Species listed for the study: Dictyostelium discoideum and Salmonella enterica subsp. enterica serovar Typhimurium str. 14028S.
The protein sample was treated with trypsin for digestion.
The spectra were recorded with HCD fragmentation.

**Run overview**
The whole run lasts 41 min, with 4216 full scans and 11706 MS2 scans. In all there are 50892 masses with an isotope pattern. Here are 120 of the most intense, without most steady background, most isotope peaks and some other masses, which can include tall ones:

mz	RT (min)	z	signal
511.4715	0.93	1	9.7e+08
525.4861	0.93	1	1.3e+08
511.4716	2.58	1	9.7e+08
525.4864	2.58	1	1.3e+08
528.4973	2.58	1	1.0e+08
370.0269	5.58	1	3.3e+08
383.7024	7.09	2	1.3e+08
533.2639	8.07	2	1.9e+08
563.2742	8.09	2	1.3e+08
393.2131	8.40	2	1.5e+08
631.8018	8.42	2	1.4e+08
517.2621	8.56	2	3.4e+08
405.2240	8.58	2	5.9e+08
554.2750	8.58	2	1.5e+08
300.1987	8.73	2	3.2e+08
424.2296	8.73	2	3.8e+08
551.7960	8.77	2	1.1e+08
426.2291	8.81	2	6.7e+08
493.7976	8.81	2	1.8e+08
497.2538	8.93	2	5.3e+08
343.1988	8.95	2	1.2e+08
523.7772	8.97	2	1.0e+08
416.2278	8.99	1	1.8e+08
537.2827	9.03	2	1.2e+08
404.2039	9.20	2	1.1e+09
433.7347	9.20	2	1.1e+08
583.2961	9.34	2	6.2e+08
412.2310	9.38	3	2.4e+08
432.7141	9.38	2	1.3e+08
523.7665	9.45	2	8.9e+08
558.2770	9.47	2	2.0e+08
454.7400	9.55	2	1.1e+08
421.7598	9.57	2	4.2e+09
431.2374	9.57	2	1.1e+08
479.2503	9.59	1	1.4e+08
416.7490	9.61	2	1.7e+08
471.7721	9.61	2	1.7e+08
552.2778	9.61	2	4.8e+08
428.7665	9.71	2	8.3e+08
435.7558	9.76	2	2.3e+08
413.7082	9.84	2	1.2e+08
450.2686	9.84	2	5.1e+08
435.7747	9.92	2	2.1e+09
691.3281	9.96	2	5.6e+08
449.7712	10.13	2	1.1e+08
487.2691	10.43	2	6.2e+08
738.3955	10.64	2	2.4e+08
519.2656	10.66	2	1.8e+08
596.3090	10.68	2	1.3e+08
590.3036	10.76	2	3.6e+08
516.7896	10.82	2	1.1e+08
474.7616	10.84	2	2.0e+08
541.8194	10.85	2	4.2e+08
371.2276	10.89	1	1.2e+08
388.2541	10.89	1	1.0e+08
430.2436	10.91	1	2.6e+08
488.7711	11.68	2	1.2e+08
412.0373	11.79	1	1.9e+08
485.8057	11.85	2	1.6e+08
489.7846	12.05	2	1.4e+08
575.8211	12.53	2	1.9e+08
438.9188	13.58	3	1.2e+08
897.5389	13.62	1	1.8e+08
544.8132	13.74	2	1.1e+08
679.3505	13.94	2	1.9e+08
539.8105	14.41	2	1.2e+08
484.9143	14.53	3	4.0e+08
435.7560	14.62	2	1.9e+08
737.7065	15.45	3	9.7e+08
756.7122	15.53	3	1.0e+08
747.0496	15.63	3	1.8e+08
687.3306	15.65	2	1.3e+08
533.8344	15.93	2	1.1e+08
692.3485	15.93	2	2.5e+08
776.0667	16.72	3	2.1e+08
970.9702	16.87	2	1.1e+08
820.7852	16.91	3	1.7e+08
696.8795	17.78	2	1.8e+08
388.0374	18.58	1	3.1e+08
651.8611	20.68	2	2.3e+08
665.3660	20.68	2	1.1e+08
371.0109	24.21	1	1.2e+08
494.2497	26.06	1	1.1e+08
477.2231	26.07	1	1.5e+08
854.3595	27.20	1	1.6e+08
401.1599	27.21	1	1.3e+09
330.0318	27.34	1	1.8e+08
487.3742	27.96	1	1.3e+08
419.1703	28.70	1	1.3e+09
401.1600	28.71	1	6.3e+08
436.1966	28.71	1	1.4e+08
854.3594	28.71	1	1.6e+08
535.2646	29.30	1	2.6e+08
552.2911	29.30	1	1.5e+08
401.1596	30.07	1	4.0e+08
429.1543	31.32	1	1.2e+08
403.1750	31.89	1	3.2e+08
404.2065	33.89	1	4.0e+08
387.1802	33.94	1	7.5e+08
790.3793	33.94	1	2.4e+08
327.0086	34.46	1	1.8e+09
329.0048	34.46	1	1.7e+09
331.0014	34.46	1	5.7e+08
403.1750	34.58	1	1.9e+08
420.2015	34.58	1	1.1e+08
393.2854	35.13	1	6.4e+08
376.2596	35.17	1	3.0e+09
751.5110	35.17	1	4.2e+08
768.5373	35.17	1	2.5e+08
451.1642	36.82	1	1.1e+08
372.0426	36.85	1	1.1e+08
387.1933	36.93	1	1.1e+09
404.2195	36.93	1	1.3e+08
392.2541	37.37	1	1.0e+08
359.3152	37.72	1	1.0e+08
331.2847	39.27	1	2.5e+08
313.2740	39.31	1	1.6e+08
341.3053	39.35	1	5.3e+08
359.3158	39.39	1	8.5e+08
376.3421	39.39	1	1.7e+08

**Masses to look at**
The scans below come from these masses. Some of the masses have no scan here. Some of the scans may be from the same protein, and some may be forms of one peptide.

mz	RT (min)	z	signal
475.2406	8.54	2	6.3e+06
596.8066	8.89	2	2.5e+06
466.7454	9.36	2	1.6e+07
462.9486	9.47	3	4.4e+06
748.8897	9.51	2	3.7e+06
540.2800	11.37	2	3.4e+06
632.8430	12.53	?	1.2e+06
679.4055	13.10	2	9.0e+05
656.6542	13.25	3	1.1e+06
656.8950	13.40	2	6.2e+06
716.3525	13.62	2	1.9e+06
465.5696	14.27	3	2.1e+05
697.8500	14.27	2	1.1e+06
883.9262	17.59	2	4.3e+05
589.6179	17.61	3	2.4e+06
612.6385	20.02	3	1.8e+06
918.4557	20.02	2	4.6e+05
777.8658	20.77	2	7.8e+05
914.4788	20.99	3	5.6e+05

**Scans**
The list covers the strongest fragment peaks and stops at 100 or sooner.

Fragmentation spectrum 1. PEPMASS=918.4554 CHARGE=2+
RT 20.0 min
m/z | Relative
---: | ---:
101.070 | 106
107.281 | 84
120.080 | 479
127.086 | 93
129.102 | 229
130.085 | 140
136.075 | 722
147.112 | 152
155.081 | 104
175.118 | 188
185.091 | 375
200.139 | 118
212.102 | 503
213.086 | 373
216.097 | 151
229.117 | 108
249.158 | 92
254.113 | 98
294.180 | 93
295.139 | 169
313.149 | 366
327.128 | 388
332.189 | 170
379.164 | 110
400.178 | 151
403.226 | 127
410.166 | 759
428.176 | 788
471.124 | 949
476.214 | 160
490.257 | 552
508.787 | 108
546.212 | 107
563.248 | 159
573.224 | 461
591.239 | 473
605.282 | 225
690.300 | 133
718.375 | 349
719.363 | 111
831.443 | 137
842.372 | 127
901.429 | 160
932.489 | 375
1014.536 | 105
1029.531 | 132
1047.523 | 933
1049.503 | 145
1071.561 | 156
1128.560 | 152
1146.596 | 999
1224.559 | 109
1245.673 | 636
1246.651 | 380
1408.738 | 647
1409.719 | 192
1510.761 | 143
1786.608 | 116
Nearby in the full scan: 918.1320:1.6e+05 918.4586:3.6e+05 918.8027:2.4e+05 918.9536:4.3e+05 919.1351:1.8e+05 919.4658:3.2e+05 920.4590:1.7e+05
Candidate: DPNTYVVDTILDSAGQK
Probability: 99%
Ions assigned:
y11	1146.596
y10	1047.523
b4	428.176
b4-H2O	410.166
imm Y	136.075
y13	1408.738
y12	1245.673
y5	490.257
int PN	212.102
b5	591.239
b5-H2O	573.224
b3	327.128
a2	185.091
y9	932.489
b2	213.086
int PNT	313.149
y7	718.375
y1-H2O	129.102
y6	605.282
y3	332.189
int PNT-H2O	295.139
int PNTY	476.214
y11-H2O	1128.560
y1	147.112
int NT	216.097
a4	400.178
y1-NH3	130.085
y8	831.443
b6	690.300
y10-H2O	1029.531
y4	403.226
int LD	229.117
imm Q	101.070

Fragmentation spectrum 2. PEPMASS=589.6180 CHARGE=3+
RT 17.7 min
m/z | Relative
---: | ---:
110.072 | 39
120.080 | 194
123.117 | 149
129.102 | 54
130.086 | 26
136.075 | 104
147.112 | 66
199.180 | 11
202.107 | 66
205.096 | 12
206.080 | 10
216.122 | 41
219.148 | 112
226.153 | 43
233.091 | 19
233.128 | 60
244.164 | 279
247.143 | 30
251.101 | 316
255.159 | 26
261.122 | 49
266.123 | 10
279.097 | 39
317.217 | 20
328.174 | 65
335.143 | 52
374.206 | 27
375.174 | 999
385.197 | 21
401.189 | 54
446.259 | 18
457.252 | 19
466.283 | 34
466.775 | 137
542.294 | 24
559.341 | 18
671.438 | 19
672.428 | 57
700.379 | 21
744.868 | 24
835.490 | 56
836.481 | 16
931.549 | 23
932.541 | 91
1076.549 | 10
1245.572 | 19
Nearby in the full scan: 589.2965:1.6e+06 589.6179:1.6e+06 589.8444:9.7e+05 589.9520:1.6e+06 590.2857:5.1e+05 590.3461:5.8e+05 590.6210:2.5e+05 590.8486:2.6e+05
Candidate: DYFGAHTFQLLDDPK
Probability: 90%
Ions assigned:
a2	251.101
y2	244.164
imm F	120.080
imm Y	136.075
y1	147.112
y1-H2O	129.102
y2-H2O	226.153
imm H	110.072
b2	279.097
y1-NH3	130.086
y13 2+	744.868
y6	700.379
y9	1076.549
int GAH	266.123

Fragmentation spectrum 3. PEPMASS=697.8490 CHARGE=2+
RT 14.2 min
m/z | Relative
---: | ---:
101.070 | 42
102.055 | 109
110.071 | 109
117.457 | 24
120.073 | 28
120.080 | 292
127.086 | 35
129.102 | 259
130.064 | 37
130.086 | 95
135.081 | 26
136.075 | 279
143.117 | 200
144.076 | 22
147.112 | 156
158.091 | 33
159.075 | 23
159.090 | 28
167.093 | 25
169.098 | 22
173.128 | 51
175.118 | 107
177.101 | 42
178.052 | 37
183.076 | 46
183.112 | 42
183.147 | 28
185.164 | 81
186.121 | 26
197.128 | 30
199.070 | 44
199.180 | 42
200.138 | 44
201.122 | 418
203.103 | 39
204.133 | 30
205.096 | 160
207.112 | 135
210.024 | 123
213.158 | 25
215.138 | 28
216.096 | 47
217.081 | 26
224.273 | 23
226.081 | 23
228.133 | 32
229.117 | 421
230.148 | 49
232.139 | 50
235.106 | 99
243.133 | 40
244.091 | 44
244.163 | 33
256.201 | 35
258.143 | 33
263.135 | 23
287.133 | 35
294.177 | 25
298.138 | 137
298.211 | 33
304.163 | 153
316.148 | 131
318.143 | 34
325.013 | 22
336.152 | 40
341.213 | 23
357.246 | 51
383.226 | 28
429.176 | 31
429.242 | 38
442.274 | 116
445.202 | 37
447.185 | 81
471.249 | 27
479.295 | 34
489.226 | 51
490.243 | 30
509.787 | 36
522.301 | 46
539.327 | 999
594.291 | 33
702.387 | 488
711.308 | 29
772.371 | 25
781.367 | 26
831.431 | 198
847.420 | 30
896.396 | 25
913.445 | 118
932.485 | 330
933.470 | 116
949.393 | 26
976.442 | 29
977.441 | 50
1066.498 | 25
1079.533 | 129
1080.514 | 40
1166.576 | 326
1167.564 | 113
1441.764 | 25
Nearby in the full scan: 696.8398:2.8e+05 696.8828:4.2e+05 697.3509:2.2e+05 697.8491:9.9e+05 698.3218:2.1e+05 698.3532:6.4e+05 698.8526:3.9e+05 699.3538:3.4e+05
Candidate: VESFTEYPPLGR
Probability: 99%
Ions assigned:
y5	539.327
y6	702.387
b2	229.117
a2	201.122
y8	932.485
y10	1166.576
imm F	120.080
imm Y	136.075
y7	831.431
b3-H2O	298.138
int SF-CO	207.112
b3	316.148
y4	442.274
imm E	102.055
y1	175.118
int SF	235.106
y2	232.139
y5-NH3	522.301
int ES-H2O	199.070
int SFT	336.152
b4-H2O	445.202
int SFT-H2O	318.143
y1-NH3	158.091
int ES	217.081

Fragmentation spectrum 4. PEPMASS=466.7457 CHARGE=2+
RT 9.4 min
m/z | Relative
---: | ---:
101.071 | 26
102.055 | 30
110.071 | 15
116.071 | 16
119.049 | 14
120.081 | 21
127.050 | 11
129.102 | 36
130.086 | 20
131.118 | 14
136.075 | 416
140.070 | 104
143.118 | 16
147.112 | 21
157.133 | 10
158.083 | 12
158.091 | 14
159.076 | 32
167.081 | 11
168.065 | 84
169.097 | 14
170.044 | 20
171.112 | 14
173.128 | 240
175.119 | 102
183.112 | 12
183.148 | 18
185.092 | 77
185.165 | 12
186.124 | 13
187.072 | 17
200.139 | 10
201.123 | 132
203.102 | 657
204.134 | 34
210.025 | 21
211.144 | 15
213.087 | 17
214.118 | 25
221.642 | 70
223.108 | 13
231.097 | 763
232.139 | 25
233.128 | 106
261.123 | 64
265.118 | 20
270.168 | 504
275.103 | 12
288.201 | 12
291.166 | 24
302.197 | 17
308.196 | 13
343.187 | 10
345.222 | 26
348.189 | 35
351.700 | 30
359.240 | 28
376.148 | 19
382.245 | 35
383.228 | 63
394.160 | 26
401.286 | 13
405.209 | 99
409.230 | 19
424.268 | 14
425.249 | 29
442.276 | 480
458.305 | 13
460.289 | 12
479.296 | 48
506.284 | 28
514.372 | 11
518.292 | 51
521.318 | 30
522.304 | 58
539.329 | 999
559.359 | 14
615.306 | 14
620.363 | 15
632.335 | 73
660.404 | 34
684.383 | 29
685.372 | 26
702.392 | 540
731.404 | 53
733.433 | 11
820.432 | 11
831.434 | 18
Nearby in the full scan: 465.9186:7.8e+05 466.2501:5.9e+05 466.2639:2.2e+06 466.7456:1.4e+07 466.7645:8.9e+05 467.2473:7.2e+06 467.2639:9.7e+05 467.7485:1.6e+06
Relative to scan 3, the neutral mass is about 462.21 Da lighter. Shared peaks include scan 3's y1, y2, y4, y5, y6 and y7.
Candidate: TEYPPLGR
Probability: 99%
Ions assigned:
y5	539.329
b2	231.097
a2	203.102
y6	702.392
y5 2+	270.168
y4	442.276
imm Y	136.075
int YP-CO	233.128
y1	175.119
y4 2+	221.642
int YP	261.123
y5-NH3	522.304
imm E	102.055
y6 2+	351.700
y4-NH3	425.249
y6-NH3	685.372
b3	394.160
y3	345.222
y2	232.139
b3-H2O	376.148
y7	831.434
int PL-CO	183.148
b2-H2O	213.087
int LG-CO	143.118
int PL	211.144
int LG	171.112
y4-H2O	424.268
y1-NH3	158.091
int PPL	308.196
y6-NH3 2+	343.187

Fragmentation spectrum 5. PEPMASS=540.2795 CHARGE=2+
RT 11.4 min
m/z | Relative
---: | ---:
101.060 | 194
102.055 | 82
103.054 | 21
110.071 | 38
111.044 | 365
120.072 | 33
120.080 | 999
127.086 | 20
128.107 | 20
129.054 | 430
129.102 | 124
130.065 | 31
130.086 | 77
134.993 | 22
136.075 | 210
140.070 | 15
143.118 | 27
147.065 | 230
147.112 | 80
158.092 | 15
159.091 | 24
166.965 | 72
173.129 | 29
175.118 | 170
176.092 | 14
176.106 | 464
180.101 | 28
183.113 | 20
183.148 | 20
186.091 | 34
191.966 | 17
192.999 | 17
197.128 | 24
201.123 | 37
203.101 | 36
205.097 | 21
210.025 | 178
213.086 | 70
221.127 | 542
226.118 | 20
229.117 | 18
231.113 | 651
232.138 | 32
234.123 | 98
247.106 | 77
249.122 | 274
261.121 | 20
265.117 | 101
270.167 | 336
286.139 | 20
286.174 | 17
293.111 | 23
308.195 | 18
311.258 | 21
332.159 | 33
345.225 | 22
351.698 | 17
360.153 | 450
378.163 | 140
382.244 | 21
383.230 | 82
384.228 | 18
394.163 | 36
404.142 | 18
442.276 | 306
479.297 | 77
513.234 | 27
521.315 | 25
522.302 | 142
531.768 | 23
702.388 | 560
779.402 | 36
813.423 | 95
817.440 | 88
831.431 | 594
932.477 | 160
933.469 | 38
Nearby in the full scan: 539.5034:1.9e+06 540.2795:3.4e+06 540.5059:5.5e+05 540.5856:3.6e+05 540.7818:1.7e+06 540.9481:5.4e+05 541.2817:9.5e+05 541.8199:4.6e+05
Compared with scan 4, the neutral mass is about 147.07 Da heavier. Shared peaks include scan 4's y1, y2, y3, y4, y5 2+, y6, y6 2+ and y7. Moved by the same mass: scan 4's b2 to 378.163 (b3 here).
Candidate: FTEYPPLGR
Probability: 99%
Ions assigned:
imm F	120.080
b2-H2O	231.113
y7	831.431
y6	702.388
a2	221.127
b3-H2O	360.153
y5 2+	270.167
y4	442.276
b2	249.122
imm Y	136.075
y1	175.118
y8	932.477
y5-NH3	522.302
b3	378.163
int EY-CO	265.117
y7-H2O	813.423
imm E	102.055
y2	232.138
int EY	293.111
prec-NH3 2+	531.768
y3	345.225
int YP	261.121
int PPL	308.195
y6 2+	351.698
y1-NH3	158.092

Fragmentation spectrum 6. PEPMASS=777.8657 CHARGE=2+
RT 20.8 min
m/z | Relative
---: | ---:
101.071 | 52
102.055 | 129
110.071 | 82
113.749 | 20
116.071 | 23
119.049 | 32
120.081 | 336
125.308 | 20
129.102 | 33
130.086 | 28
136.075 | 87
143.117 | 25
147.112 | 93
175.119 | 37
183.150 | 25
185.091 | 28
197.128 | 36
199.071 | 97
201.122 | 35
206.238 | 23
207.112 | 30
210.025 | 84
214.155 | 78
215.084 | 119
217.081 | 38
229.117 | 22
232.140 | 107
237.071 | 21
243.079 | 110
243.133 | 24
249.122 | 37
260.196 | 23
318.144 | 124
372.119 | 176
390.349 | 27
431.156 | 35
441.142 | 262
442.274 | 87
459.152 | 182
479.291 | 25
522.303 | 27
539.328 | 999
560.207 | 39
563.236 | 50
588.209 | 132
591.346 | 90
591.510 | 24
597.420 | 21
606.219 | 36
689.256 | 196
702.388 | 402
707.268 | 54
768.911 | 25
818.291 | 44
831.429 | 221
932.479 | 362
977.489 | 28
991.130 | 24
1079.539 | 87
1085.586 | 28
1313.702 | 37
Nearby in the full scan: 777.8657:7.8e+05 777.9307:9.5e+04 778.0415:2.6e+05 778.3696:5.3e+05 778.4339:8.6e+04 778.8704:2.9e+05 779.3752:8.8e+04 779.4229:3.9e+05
Compared with scan 3, this peptide measures about 160.03 Da heavier. Recurring here: scan 3's y1, y2, y4, y5, y6, y7 and y8.
Candidate: C[+57.0215]VESFTEYPPLGR
Probability: 99%
Ions assigned:
y5	539.328
y6	702.388
y8	932.479
imm F	120.081
y7	831.429
imm E	102.055
y2	232.140
int ES-H2O	199.071
imm Y	136.075
y4	442.274
y9	1079.539
int ES	217.081
y1	175.119
int FT	249.122
int VE-CO	201.122
y5-NH3	522.303
int VE	229.117

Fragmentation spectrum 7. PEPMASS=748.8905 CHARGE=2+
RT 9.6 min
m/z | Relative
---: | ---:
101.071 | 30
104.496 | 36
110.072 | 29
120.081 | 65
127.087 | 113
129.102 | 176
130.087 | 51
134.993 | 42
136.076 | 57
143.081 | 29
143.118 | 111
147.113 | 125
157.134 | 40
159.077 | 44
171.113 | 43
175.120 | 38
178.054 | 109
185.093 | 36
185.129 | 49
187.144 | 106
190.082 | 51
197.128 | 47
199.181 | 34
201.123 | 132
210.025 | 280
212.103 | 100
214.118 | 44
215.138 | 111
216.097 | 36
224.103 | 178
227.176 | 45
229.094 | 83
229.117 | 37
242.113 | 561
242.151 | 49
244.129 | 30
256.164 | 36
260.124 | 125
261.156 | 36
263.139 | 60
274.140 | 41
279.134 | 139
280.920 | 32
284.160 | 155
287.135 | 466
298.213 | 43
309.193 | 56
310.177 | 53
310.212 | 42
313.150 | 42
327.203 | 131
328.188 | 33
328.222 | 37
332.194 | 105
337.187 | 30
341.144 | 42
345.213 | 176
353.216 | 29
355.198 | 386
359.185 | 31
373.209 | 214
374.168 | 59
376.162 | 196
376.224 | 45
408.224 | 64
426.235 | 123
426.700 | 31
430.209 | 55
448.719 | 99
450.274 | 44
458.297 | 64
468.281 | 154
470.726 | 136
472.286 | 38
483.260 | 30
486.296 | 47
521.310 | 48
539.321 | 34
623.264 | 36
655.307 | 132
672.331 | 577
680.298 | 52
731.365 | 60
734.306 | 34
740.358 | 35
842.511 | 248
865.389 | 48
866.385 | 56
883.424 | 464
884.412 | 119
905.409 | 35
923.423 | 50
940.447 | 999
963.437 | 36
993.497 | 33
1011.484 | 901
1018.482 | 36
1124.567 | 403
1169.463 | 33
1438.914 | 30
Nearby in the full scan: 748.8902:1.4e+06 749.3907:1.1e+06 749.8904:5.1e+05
Candidate: ASTILAGPNPNEANK
Probability: 99%
Ions assigned:
y9	940.447
y10	1011.484
y6	672.331
b3-H2O	242.113
y8	883.424
y11	1124.567
b4-H2O	355.198
b4	373.209
y1-H2O	129.102
a4	345.213
b5-H2O	468.281
y9 2+	470.726
y6-NH3	655.307
b3	260.124
y1	147.113
int TI	215.138
int TI-CO	187.144
y3	332.194
int PN	212.103
a5	458.297
y1-NH3	130.087
y9-NH3	923.423
int LAG	242.151
int LA	185.129
int TI-H2O	197.128
b5	486.296
int IL	227.176
b2	159.077
int ILA	298.213
int TIL-H2O	310.212
int PNE	341.144
int LA-CO	157.134
int TIL	328.222
y2	261.156
b6-H2O	539.321
int IL-CO	199.181
y2-NH3	244.129

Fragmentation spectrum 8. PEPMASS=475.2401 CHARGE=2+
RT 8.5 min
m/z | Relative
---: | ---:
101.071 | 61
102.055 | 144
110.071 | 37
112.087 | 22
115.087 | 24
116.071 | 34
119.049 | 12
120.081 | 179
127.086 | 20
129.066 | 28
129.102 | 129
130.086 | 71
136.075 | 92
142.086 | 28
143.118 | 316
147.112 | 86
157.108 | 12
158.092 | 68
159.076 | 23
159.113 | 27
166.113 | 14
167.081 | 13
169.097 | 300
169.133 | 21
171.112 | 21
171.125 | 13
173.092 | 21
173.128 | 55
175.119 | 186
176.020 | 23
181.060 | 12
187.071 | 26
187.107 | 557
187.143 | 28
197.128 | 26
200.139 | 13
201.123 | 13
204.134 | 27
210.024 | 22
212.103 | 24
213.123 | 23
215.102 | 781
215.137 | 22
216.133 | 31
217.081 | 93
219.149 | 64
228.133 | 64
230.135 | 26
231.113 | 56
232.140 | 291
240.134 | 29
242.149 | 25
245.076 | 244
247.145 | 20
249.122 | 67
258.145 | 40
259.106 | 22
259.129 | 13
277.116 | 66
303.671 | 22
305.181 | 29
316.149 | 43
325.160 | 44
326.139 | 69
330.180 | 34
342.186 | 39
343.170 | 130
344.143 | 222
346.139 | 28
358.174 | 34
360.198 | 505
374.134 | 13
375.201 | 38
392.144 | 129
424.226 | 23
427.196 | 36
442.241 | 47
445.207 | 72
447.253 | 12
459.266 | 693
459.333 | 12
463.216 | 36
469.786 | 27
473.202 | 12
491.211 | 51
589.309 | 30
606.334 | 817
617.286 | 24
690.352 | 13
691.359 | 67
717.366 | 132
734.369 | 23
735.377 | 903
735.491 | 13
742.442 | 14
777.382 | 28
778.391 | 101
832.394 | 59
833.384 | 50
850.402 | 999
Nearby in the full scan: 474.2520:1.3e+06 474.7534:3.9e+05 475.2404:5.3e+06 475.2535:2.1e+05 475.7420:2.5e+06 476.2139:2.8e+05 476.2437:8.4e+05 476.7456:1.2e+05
Candidate: VDEFVQGR
Probability: 99%
Ions assigned:
y7	850.402
y6	735.377
y5	606.334
b2	215.102
y4	459.266
a2	187.107
y3	360.198
y2	232.140
int DE	245.076
b3	344.143
y1	175.119
imm F	120.081
imm E	102.055
y6-H2O	717.366
y3-NH3	343.170
int DEF	392.144
int DE-CO	217.081
y1-NH3	158.092
int EF-CO	249.122
int EF	277.116
int VQ	228.133
int FV-CO	219.149
imm Q	101.071
y7-H2O	832.394
b4	491.211
y4-NH3	442.241
a3	316.149
y3-H2O	342.186
int FVQ	375.201
a4	463.216
y5-NH3	589.309
y4 2+	230.135
y5 2+	303.671
imm R-NH3	112.087
int EF-H2O	259.106
int FV	247.145
int DEF-H2O	374.134
int VQ-CO	200.139
b4-H2O	473.202
y1-H2O	157.108

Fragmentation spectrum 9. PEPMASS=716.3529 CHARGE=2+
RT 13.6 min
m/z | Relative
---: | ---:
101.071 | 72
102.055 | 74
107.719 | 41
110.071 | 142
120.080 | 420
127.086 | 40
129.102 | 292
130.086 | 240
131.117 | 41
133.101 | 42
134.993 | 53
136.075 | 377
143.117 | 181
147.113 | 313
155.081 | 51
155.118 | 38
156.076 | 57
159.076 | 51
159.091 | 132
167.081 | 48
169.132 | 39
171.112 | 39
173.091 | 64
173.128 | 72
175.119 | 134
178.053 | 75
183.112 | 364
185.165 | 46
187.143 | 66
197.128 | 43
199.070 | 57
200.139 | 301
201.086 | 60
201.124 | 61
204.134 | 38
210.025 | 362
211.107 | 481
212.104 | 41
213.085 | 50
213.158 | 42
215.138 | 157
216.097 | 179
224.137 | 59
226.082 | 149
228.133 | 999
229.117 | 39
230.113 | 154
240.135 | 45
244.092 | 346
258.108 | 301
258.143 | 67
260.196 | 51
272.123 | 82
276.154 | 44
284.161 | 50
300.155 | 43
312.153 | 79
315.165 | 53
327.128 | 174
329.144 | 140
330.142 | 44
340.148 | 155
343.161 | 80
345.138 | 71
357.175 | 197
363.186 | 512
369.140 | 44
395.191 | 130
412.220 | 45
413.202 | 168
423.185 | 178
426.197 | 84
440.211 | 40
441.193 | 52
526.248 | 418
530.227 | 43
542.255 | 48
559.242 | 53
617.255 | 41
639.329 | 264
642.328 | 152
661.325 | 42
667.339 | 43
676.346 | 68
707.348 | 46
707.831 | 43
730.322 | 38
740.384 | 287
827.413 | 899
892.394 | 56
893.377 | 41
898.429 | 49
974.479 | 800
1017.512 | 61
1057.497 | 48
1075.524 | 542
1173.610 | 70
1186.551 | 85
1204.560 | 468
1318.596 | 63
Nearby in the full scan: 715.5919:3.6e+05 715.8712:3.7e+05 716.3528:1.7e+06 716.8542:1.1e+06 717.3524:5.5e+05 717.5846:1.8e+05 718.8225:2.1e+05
Candidate: LNETFSTLYSEK
Probability: 99%
Ions assigned:
b2	228.133
y7	827.413
y8	974.479
y9	1075.524
y3	363.186
b2-NH3	211.107
y10	1204.560
imm F	120.080
y4	526.248
imm Y	136.075
int NE	244.092
y1	147.113
a2	200.139
y1-H2O	129.102
y6	740.384
y5	639.329
y1-NH3	130.086
b3	357.175
int NE-CO	216.097
int NET-H2O	327.128
int TL	215.138
b3-NH3	340.148
int NE-H2O	226.082
y10-H2O	1186.551
imm E	102.055
int NET	345.138
y2-H2O	258.143
int TL-CO	187.143
y11	1318.596
b4-NH3	441.193
prec-H2O 2+	707.348
y2	276.154
int TL-H2O	197.128
prec-NH3 2+	707.831
b4-H2O	440.211

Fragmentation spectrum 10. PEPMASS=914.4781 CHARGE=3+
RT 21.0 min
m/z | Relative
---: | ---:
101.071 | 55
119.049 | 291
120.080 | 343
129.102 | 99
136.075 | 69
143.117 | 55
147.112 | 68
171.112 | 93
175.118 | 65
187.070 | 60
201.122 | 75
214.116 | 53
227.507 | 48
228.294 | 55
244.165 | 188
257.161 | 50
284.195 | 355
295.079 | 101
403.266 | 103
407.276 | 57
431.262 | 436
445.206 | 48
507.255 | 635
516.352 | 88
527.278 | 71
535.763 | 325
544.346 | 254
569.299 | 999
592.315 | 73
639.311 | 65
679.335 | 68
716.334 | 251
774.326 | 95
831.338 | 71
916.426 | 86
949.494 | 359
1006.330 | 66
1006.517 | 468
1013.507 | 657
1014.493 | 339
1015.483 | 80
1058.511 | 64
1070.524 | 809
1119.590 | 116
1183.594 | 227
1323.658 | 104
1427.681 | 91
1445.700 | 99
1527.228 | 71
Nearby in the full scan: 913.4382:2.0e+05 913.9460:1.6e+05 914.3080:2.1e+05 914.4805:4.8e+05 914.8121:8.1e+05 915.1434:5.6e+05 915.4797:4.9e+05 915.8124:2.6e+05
Candidate: GILFIGTGVSGGEEGALLGPSIM[+15.9949]PGGNPK
Probability: 90%
Ions assigned:
y6	569.299
y11	1070.524
y10	1013.507
y10 2+	507.255
b4	431.262
b3	284.195
imm F	120.080
y11 2+	535.763
b5	544.346
y7	716.334
y12	1183.594
y2	244.165
a4	403.266
y1-H2O	129.102
b2	171.112
a5	516.352
int SI	201.122
y1	147.112
int GE	187.070
a2	143.117
int PSIM[+15.9949]	445.206

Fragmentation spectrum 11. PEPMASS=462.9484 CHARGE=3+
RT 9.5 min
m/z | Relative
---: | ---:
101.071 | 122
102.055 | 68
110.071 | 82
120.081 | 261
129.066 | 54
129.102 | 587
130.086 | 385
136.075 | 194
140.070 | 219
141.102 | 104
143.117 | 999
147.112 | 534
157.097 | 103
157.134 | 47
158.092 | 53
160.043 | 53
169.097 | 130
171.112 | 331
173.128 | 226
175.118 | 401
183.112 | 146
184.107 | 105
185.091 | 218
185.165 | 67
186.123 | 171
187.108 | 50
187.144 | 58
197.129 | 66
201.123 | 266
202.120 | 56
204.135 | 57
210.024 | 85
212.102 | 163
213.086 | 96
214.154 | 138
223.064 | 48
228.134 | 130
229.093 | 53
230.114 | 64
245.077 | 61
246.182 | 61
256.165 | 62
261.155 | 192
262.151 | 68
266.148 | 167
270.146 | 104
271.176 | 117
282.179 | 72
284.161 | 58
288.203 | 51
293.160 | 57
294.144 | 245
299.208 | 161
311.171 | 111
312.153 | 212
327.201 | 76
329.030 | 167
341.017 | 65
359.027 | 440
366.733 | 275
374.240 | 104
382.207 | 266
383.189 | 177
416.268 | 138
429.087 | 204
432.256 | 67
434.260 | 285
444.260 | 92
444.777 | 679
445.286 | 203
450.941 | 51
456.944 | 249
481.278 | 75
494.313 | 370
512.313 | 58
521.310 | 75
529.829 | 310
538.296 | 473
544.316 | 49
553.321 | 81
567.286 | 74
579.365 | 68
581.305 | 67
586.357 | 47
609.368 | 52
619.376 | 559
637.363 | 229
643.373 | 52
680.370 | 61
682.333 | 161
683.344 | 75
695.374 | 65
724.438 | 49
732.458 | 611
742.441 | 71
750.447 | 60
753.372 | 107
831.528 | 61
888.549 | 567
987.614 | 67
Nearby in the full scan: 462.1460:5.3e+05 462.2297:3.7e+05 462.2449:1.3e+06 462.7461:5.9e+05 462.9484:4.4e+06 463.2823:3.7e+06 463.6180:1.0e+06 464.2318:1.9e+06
Candidate: QTVAVGVIK[+57.0215]STVK
Probability: 90%
Ions assigned:
int VA-CO	143.117
y8 2+	444.777
y6	732.458
y1-H2O	129.102
y8	888.549
y5	619.376
y1	147.112
b6-H2O	538.296
y1-NH3	130.086
y9 2+	494.313
int VA	171.112
y10 2+	529.829
y4	434.260
y6 2+	366.733
int TV	201.123
b4-H2O	382.207
prec-H2O 3+	456.944
b7-H2O	637.363
int TV-CO	173.128
b3-NH3	312.153
b4-NH3	383.189
b2-H2O	212.102
int IK[+57.0215]	299.208
int TV-H2O	183.112
y7 2+	416.268
int AVG	228.134
a1	101.071
b3-H2O	311.171
int VG	157.097
b2-NH3	213.086
int VAVG	327.201
b5-H2O	481.278
y11 2+	579.365
y9	987.614
b2	230.114
int VGV	256.165
y2	246.182
y7	831.528
b8-H2O	750.447
a2	202.120

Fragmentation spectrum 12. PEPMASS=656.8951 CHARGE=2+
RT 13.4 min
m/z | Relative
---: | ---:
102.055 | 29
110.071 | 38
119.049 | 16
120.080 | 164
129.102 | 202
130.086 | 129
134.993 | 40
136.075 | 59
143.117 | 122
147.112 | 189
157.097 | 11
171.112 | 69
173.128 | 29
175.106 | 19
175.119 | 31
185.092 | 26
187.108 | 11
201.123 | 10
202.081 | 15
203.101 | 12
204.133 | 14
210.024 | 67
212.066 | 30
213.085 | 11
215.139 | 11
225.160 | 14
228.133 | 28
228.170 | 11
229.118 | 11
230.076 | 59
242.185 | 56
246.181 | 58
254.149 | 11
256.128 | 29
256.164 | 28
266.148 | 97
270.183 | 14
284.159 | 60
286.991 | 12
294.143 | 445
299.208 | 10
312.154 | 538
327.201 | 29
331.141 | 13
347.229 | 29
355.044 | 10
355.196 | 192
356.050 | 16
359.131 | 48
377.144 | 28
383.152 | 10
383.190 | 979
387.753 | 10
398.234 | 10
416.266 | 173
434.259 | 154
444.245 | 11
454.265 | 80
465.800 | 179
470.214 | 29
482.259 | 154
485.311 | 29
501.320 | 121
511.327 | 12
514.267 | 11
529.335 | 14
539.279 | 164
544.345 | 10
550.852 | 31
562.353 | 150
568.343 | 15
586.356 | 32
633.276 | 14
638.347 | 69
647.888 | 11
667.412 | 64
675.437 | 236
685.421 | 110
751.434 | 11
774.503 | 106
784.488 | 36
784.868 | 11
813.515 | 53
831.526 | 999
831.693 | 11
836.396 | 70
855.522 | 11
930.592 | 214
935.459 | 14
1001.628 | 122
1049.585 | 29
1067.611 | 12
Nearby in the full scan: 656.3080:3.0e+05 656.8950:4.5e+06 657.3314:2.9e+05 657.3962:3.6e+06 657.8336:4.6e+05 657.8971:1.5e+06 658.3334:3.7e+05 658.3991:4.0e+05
Against scan 11, this peptide measures about 74.05 Da lighter. Shared peaks include scan 11's y1, y2 and y4.
Candidate: [-17.0265]-QTVAVGVIKSTVK
Probability: 99%
Ions assigned:
y8	831.526
b4	383.190
b3	312.154
b3-H2O	294.143
y6	675.437
y9	930.592
y1-H2O	129.102
a4	355.196
y1	147.112
y9 2+	465.800
y8 2+	416.266
b6	539.279
b5	482.259
y4	434.259
y5	562.353
y1-NH3	130.086
y10	1001.628
int VA-CO	143.117
y10 2+	501.320
y7	774.503
a5	454.265
int VA	171.112
b7	638.347
a3	284.159
y2	246.181
int IK	242.185
y8-H2O	813.515
y11 2+	550.852
int TV-CO	173.128
y3	347.229
b11-H2O	1049.585
int VAVG	327.201
int AVG	228.133
int VGV	256.164
a2	185.092
b11	1067.611
int VG	157.097
b8	751.434
b2	213.085
y2-H2O	228.170
prec-H2O 2+	647.888
y5-H2O	544.345
y7 2+	387.753
int TV	201.123

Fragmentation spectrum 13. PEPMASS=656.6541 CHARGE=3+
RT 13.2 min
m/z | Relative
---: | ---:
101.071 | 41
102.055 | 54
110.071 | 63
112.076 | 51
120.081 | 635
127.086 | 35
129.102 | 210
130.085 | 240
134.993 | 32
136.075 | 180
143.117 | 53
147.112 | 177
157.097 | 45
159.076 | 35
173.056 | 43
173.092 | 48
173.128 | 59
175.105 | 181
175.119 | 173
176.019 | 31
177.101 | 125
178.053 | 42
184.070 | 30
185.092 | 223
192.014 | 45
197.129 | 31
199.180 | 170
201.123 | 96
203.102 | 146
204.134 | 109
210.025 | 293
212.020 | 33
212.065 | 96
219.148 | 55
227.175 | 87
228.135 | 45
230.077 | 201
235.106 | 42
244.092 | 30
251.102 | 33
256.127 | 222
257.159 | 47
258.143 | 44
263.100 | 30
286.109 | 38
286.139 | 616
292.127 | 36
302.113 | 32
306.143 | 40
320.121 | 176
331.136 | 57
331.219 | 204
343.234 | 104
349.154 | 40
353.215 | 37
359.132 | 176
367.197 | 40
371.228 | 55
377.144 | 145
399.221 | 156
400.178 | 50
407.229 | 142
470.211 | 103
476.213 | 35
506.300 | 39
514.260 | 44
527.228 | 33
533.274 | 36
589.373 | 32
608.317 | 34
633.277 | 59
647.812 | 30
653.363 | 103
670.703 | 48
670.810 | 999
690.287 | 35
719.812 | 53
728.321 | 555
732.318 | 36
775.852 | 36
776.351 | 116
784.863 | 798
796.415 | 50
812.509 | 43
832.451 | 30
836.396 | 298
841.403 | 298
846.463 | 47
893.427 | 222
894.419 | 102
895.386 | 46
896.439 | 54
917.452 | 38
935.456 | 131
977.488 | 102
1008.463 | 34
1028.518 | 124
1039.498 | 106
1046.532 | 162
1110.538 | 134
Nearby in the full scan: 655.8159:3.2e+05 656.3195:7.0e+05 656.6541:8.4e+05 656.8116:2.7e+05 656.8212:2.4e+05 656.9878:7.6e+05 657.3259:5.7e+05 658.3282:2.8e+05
Candidate: GDIIIDGGNSLYTDSDRR selected as M+1
Probability: 90%
Ions assigned:
y12 2+	670.810
y14 2+	784.863
b3	286.139
y13 2+	728.321
y15 2+	841.403
y2	331.219
int DGG	230.077
imm Y	136.075
y1	175.119
b4	399.221
y14-NH3 2+	776.351
a4	371.228
y13-NH3 2+	719.812
y7-NH3	895.386
a3	258.143
b2	173.056
y14-H2O 2+	775.852
y4	533.274
y6-NH3	732.318
y8-NH3	1008.463

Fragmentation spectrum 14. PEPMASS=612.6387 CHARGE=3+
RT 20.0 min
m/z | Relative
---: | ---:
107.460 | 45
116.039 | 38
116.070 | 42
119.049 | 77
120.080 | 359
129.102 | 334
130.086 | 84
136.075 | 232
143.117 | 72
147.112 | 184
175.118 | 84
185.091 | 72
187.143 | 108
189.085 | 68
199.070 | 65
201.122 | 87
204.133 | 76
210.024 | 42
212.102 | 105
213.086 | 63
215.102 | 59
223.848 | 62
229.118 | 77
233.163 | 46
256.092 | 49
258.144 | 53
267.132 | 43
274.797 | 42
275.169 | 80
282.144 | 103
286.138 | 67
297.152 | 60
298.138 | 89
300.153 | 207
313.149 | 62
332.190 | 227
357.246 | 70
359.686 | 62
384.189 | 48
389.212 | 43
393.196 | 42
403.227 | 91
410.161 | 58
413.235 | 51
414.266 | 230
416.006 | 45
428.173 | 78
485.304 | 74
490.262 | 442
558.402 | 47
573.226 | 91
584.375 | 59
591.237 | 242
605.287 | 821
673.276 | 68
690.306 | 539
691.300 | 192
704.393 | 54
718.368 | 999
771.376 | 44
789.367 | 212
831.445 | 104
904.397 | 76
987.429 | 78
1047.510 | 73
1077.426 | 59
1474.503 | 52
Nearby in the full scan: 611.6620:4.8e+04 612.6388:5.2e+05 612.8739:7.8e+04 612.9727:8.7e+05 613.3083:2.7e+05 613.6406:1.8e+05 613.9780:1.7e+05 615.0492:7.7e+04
Same neutral mass as scan 1, in a different charge state and at about the same time. Recurring here: scan 1's b6, y1, y3, y4, y5, y6, y7 and y8.
Candidate: DPNTYVVDTILDSAGQK
Probability: 99%
Ions assigned:
y7	718.368
y6	605.287
b6	690.306
y5	490.262
y1-H2O	129.102
b5	591.237
imm Y	136.075
y3	332.190
b7	789.367
y1	147.112
int PN	212.102
y8	831.445
y4	403.227
b5-H2O	573.226
int LD-CO	201.122
y1-NH3	130.086
y2	275.169
b9-H2O	987.429
b4	428.173
int LD	229.118
b8	904.397
a2	185.091
b6-NH3	673.276
b2	213.086
y7 2+	359.686
int PNT	313.149
int VD	215.102
b4-H2O	410.161
y2-NH3	258.144

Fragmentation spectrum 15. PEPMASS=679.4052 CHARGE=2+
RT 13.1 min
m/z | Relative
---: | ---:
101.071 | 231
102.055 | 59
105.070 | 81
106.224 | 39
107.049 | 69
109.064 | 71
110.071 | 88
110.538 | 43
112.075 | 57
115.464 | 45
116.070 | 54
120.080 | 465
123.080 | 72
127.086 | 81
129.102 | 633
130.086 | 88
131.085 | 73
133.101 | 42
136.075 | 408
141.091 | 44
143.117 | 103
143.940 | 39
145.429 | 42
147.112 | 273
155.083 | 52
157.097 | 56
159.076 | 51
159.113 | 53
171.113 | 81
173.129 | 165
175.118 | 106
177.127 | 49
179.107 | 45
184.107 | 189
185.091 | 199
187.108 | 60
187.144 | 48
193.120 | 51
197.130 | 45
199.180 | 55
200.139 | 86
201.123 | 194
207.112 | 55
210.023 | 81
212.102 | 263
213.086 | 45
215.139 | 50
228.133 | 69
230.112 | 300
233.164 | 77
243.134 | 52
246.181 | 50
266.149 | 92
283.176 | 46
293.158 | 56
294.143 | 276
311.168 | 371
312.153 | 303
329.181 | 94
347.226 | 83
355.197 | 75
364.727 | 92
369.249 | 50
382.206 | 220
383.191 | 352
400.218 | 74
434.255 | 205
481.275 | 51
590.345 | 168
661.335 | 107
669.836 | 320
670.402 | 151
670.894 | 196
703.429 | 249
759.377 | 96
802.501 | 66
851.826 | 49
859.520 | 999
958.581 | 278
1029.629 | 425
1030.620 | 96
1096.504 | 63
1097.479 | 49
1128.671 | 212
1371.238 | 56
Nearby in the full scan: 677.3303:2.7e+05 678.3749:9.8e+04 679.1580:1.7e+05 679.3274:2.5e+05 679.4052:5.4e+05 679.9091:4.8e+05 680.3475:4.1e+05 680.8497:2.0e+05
Relative to scan 11, the neutral mass is about 29.03 Da lighter. Recurring here: that scan's b2, y1, y2 and y4. Moved by the same mass: scan 11's y5 to 590.345, y6 to 703.429, y7 to 802.501, y8 to 859.520, y9 to 958.581.
Candidate: QTVAVGVIK[+27.9949]STVK
Probability: 85%
Ions assigned:
y8	859.520
y1-H2O	129.102
y10	1029.629
b3-H2O	311.168
b4-NH3	383.191
b3-NH3	312.153
b2	230.112
y9	958.581
y1	147.112
b2-H2O	212.102
y6	703.429
a1	101.071
b4-H2O	382.206
y11	1128.671
y4	434.255
prec-NH3 2+	670.894
int TV	201.123
y5	590.345
int TV-CO	173.129
prec-H2O 2+	670.402
int VA-CO	143.117
b3	329.181
y1-NH3	130.086
y3	347.226
int VA	171.113
b4	400.218
int AVG	228.133
y7	802.501
int VG	157.097
b5-H2O	481.275
y2	246.181
int VIK[+27.9949]	369.249
b2-NH3	213.086

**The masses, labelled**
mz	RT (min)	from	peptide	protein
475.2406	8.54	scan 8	VDEFVQGR	gnd
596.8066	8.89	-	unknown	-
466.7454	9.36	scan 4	TEYPPLGR	eef1a1
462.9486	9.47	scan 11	QTVAVGVIK[+57.0215]STVK	eef1a1
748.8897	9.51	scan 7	ASTILAGPNPNEANK	gnd
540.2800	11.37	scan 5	FTEYPPLGR	eef1a1
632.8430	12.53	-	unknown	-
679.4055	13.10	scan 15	QTVAVGVIK[+27.9949]STVK	eef1a1
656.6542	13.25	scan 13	GDIIIDGGNSLYTDSDRR selected as M+1	gnd
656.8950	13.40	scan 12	[-17.0265]-QTVAVGVIKSTVK	eef1a1
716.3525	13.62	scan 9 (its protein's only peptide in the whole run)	LNETFSTLYSEK	DDB_G0284097 (rests on one peptide)
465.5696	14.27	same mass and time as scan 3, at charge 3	VESFTEYPPLGR	eef1a1
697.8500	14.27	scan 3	VESFTEYPPLGR	eef1a1
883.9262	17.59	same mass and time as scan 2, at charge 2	DYFGAHTFQLLDDPK	gnd
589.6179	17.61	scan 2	DYFGAHTFQLLDDPK	gnd
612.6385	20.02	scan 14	DPNTYVVDTILDSAGQK	gnd
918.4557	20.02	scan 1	DPNTYVVDTILDSAGQK	gnd
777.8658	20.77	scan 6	C[+57.0215]VESFTEYPPLGR	eef1a1
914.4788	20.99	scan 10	GILFIGTGVSGGEEGALLGPSIM[+15.9949]PGGNPK	gnd

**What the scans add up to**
- Scans 1, 2, 7, 8, 10, 13 and 14: 6 peptides of 6-phosphogluconate dehydrogenase, decarboxylating (gnd, Q8TA03). These scans cover residues 41-48, 97-114, 122-150, 250-266, 305-319 and 457-471 of its 493 residues.
- Scans 3, 4, 5, 6, 11, 12 and 15: 5 peptides of Elongation factor 1-alpha (eef1a1, P0CT31). These scans cover residues 402-414 and 422-434 of its 453 residues.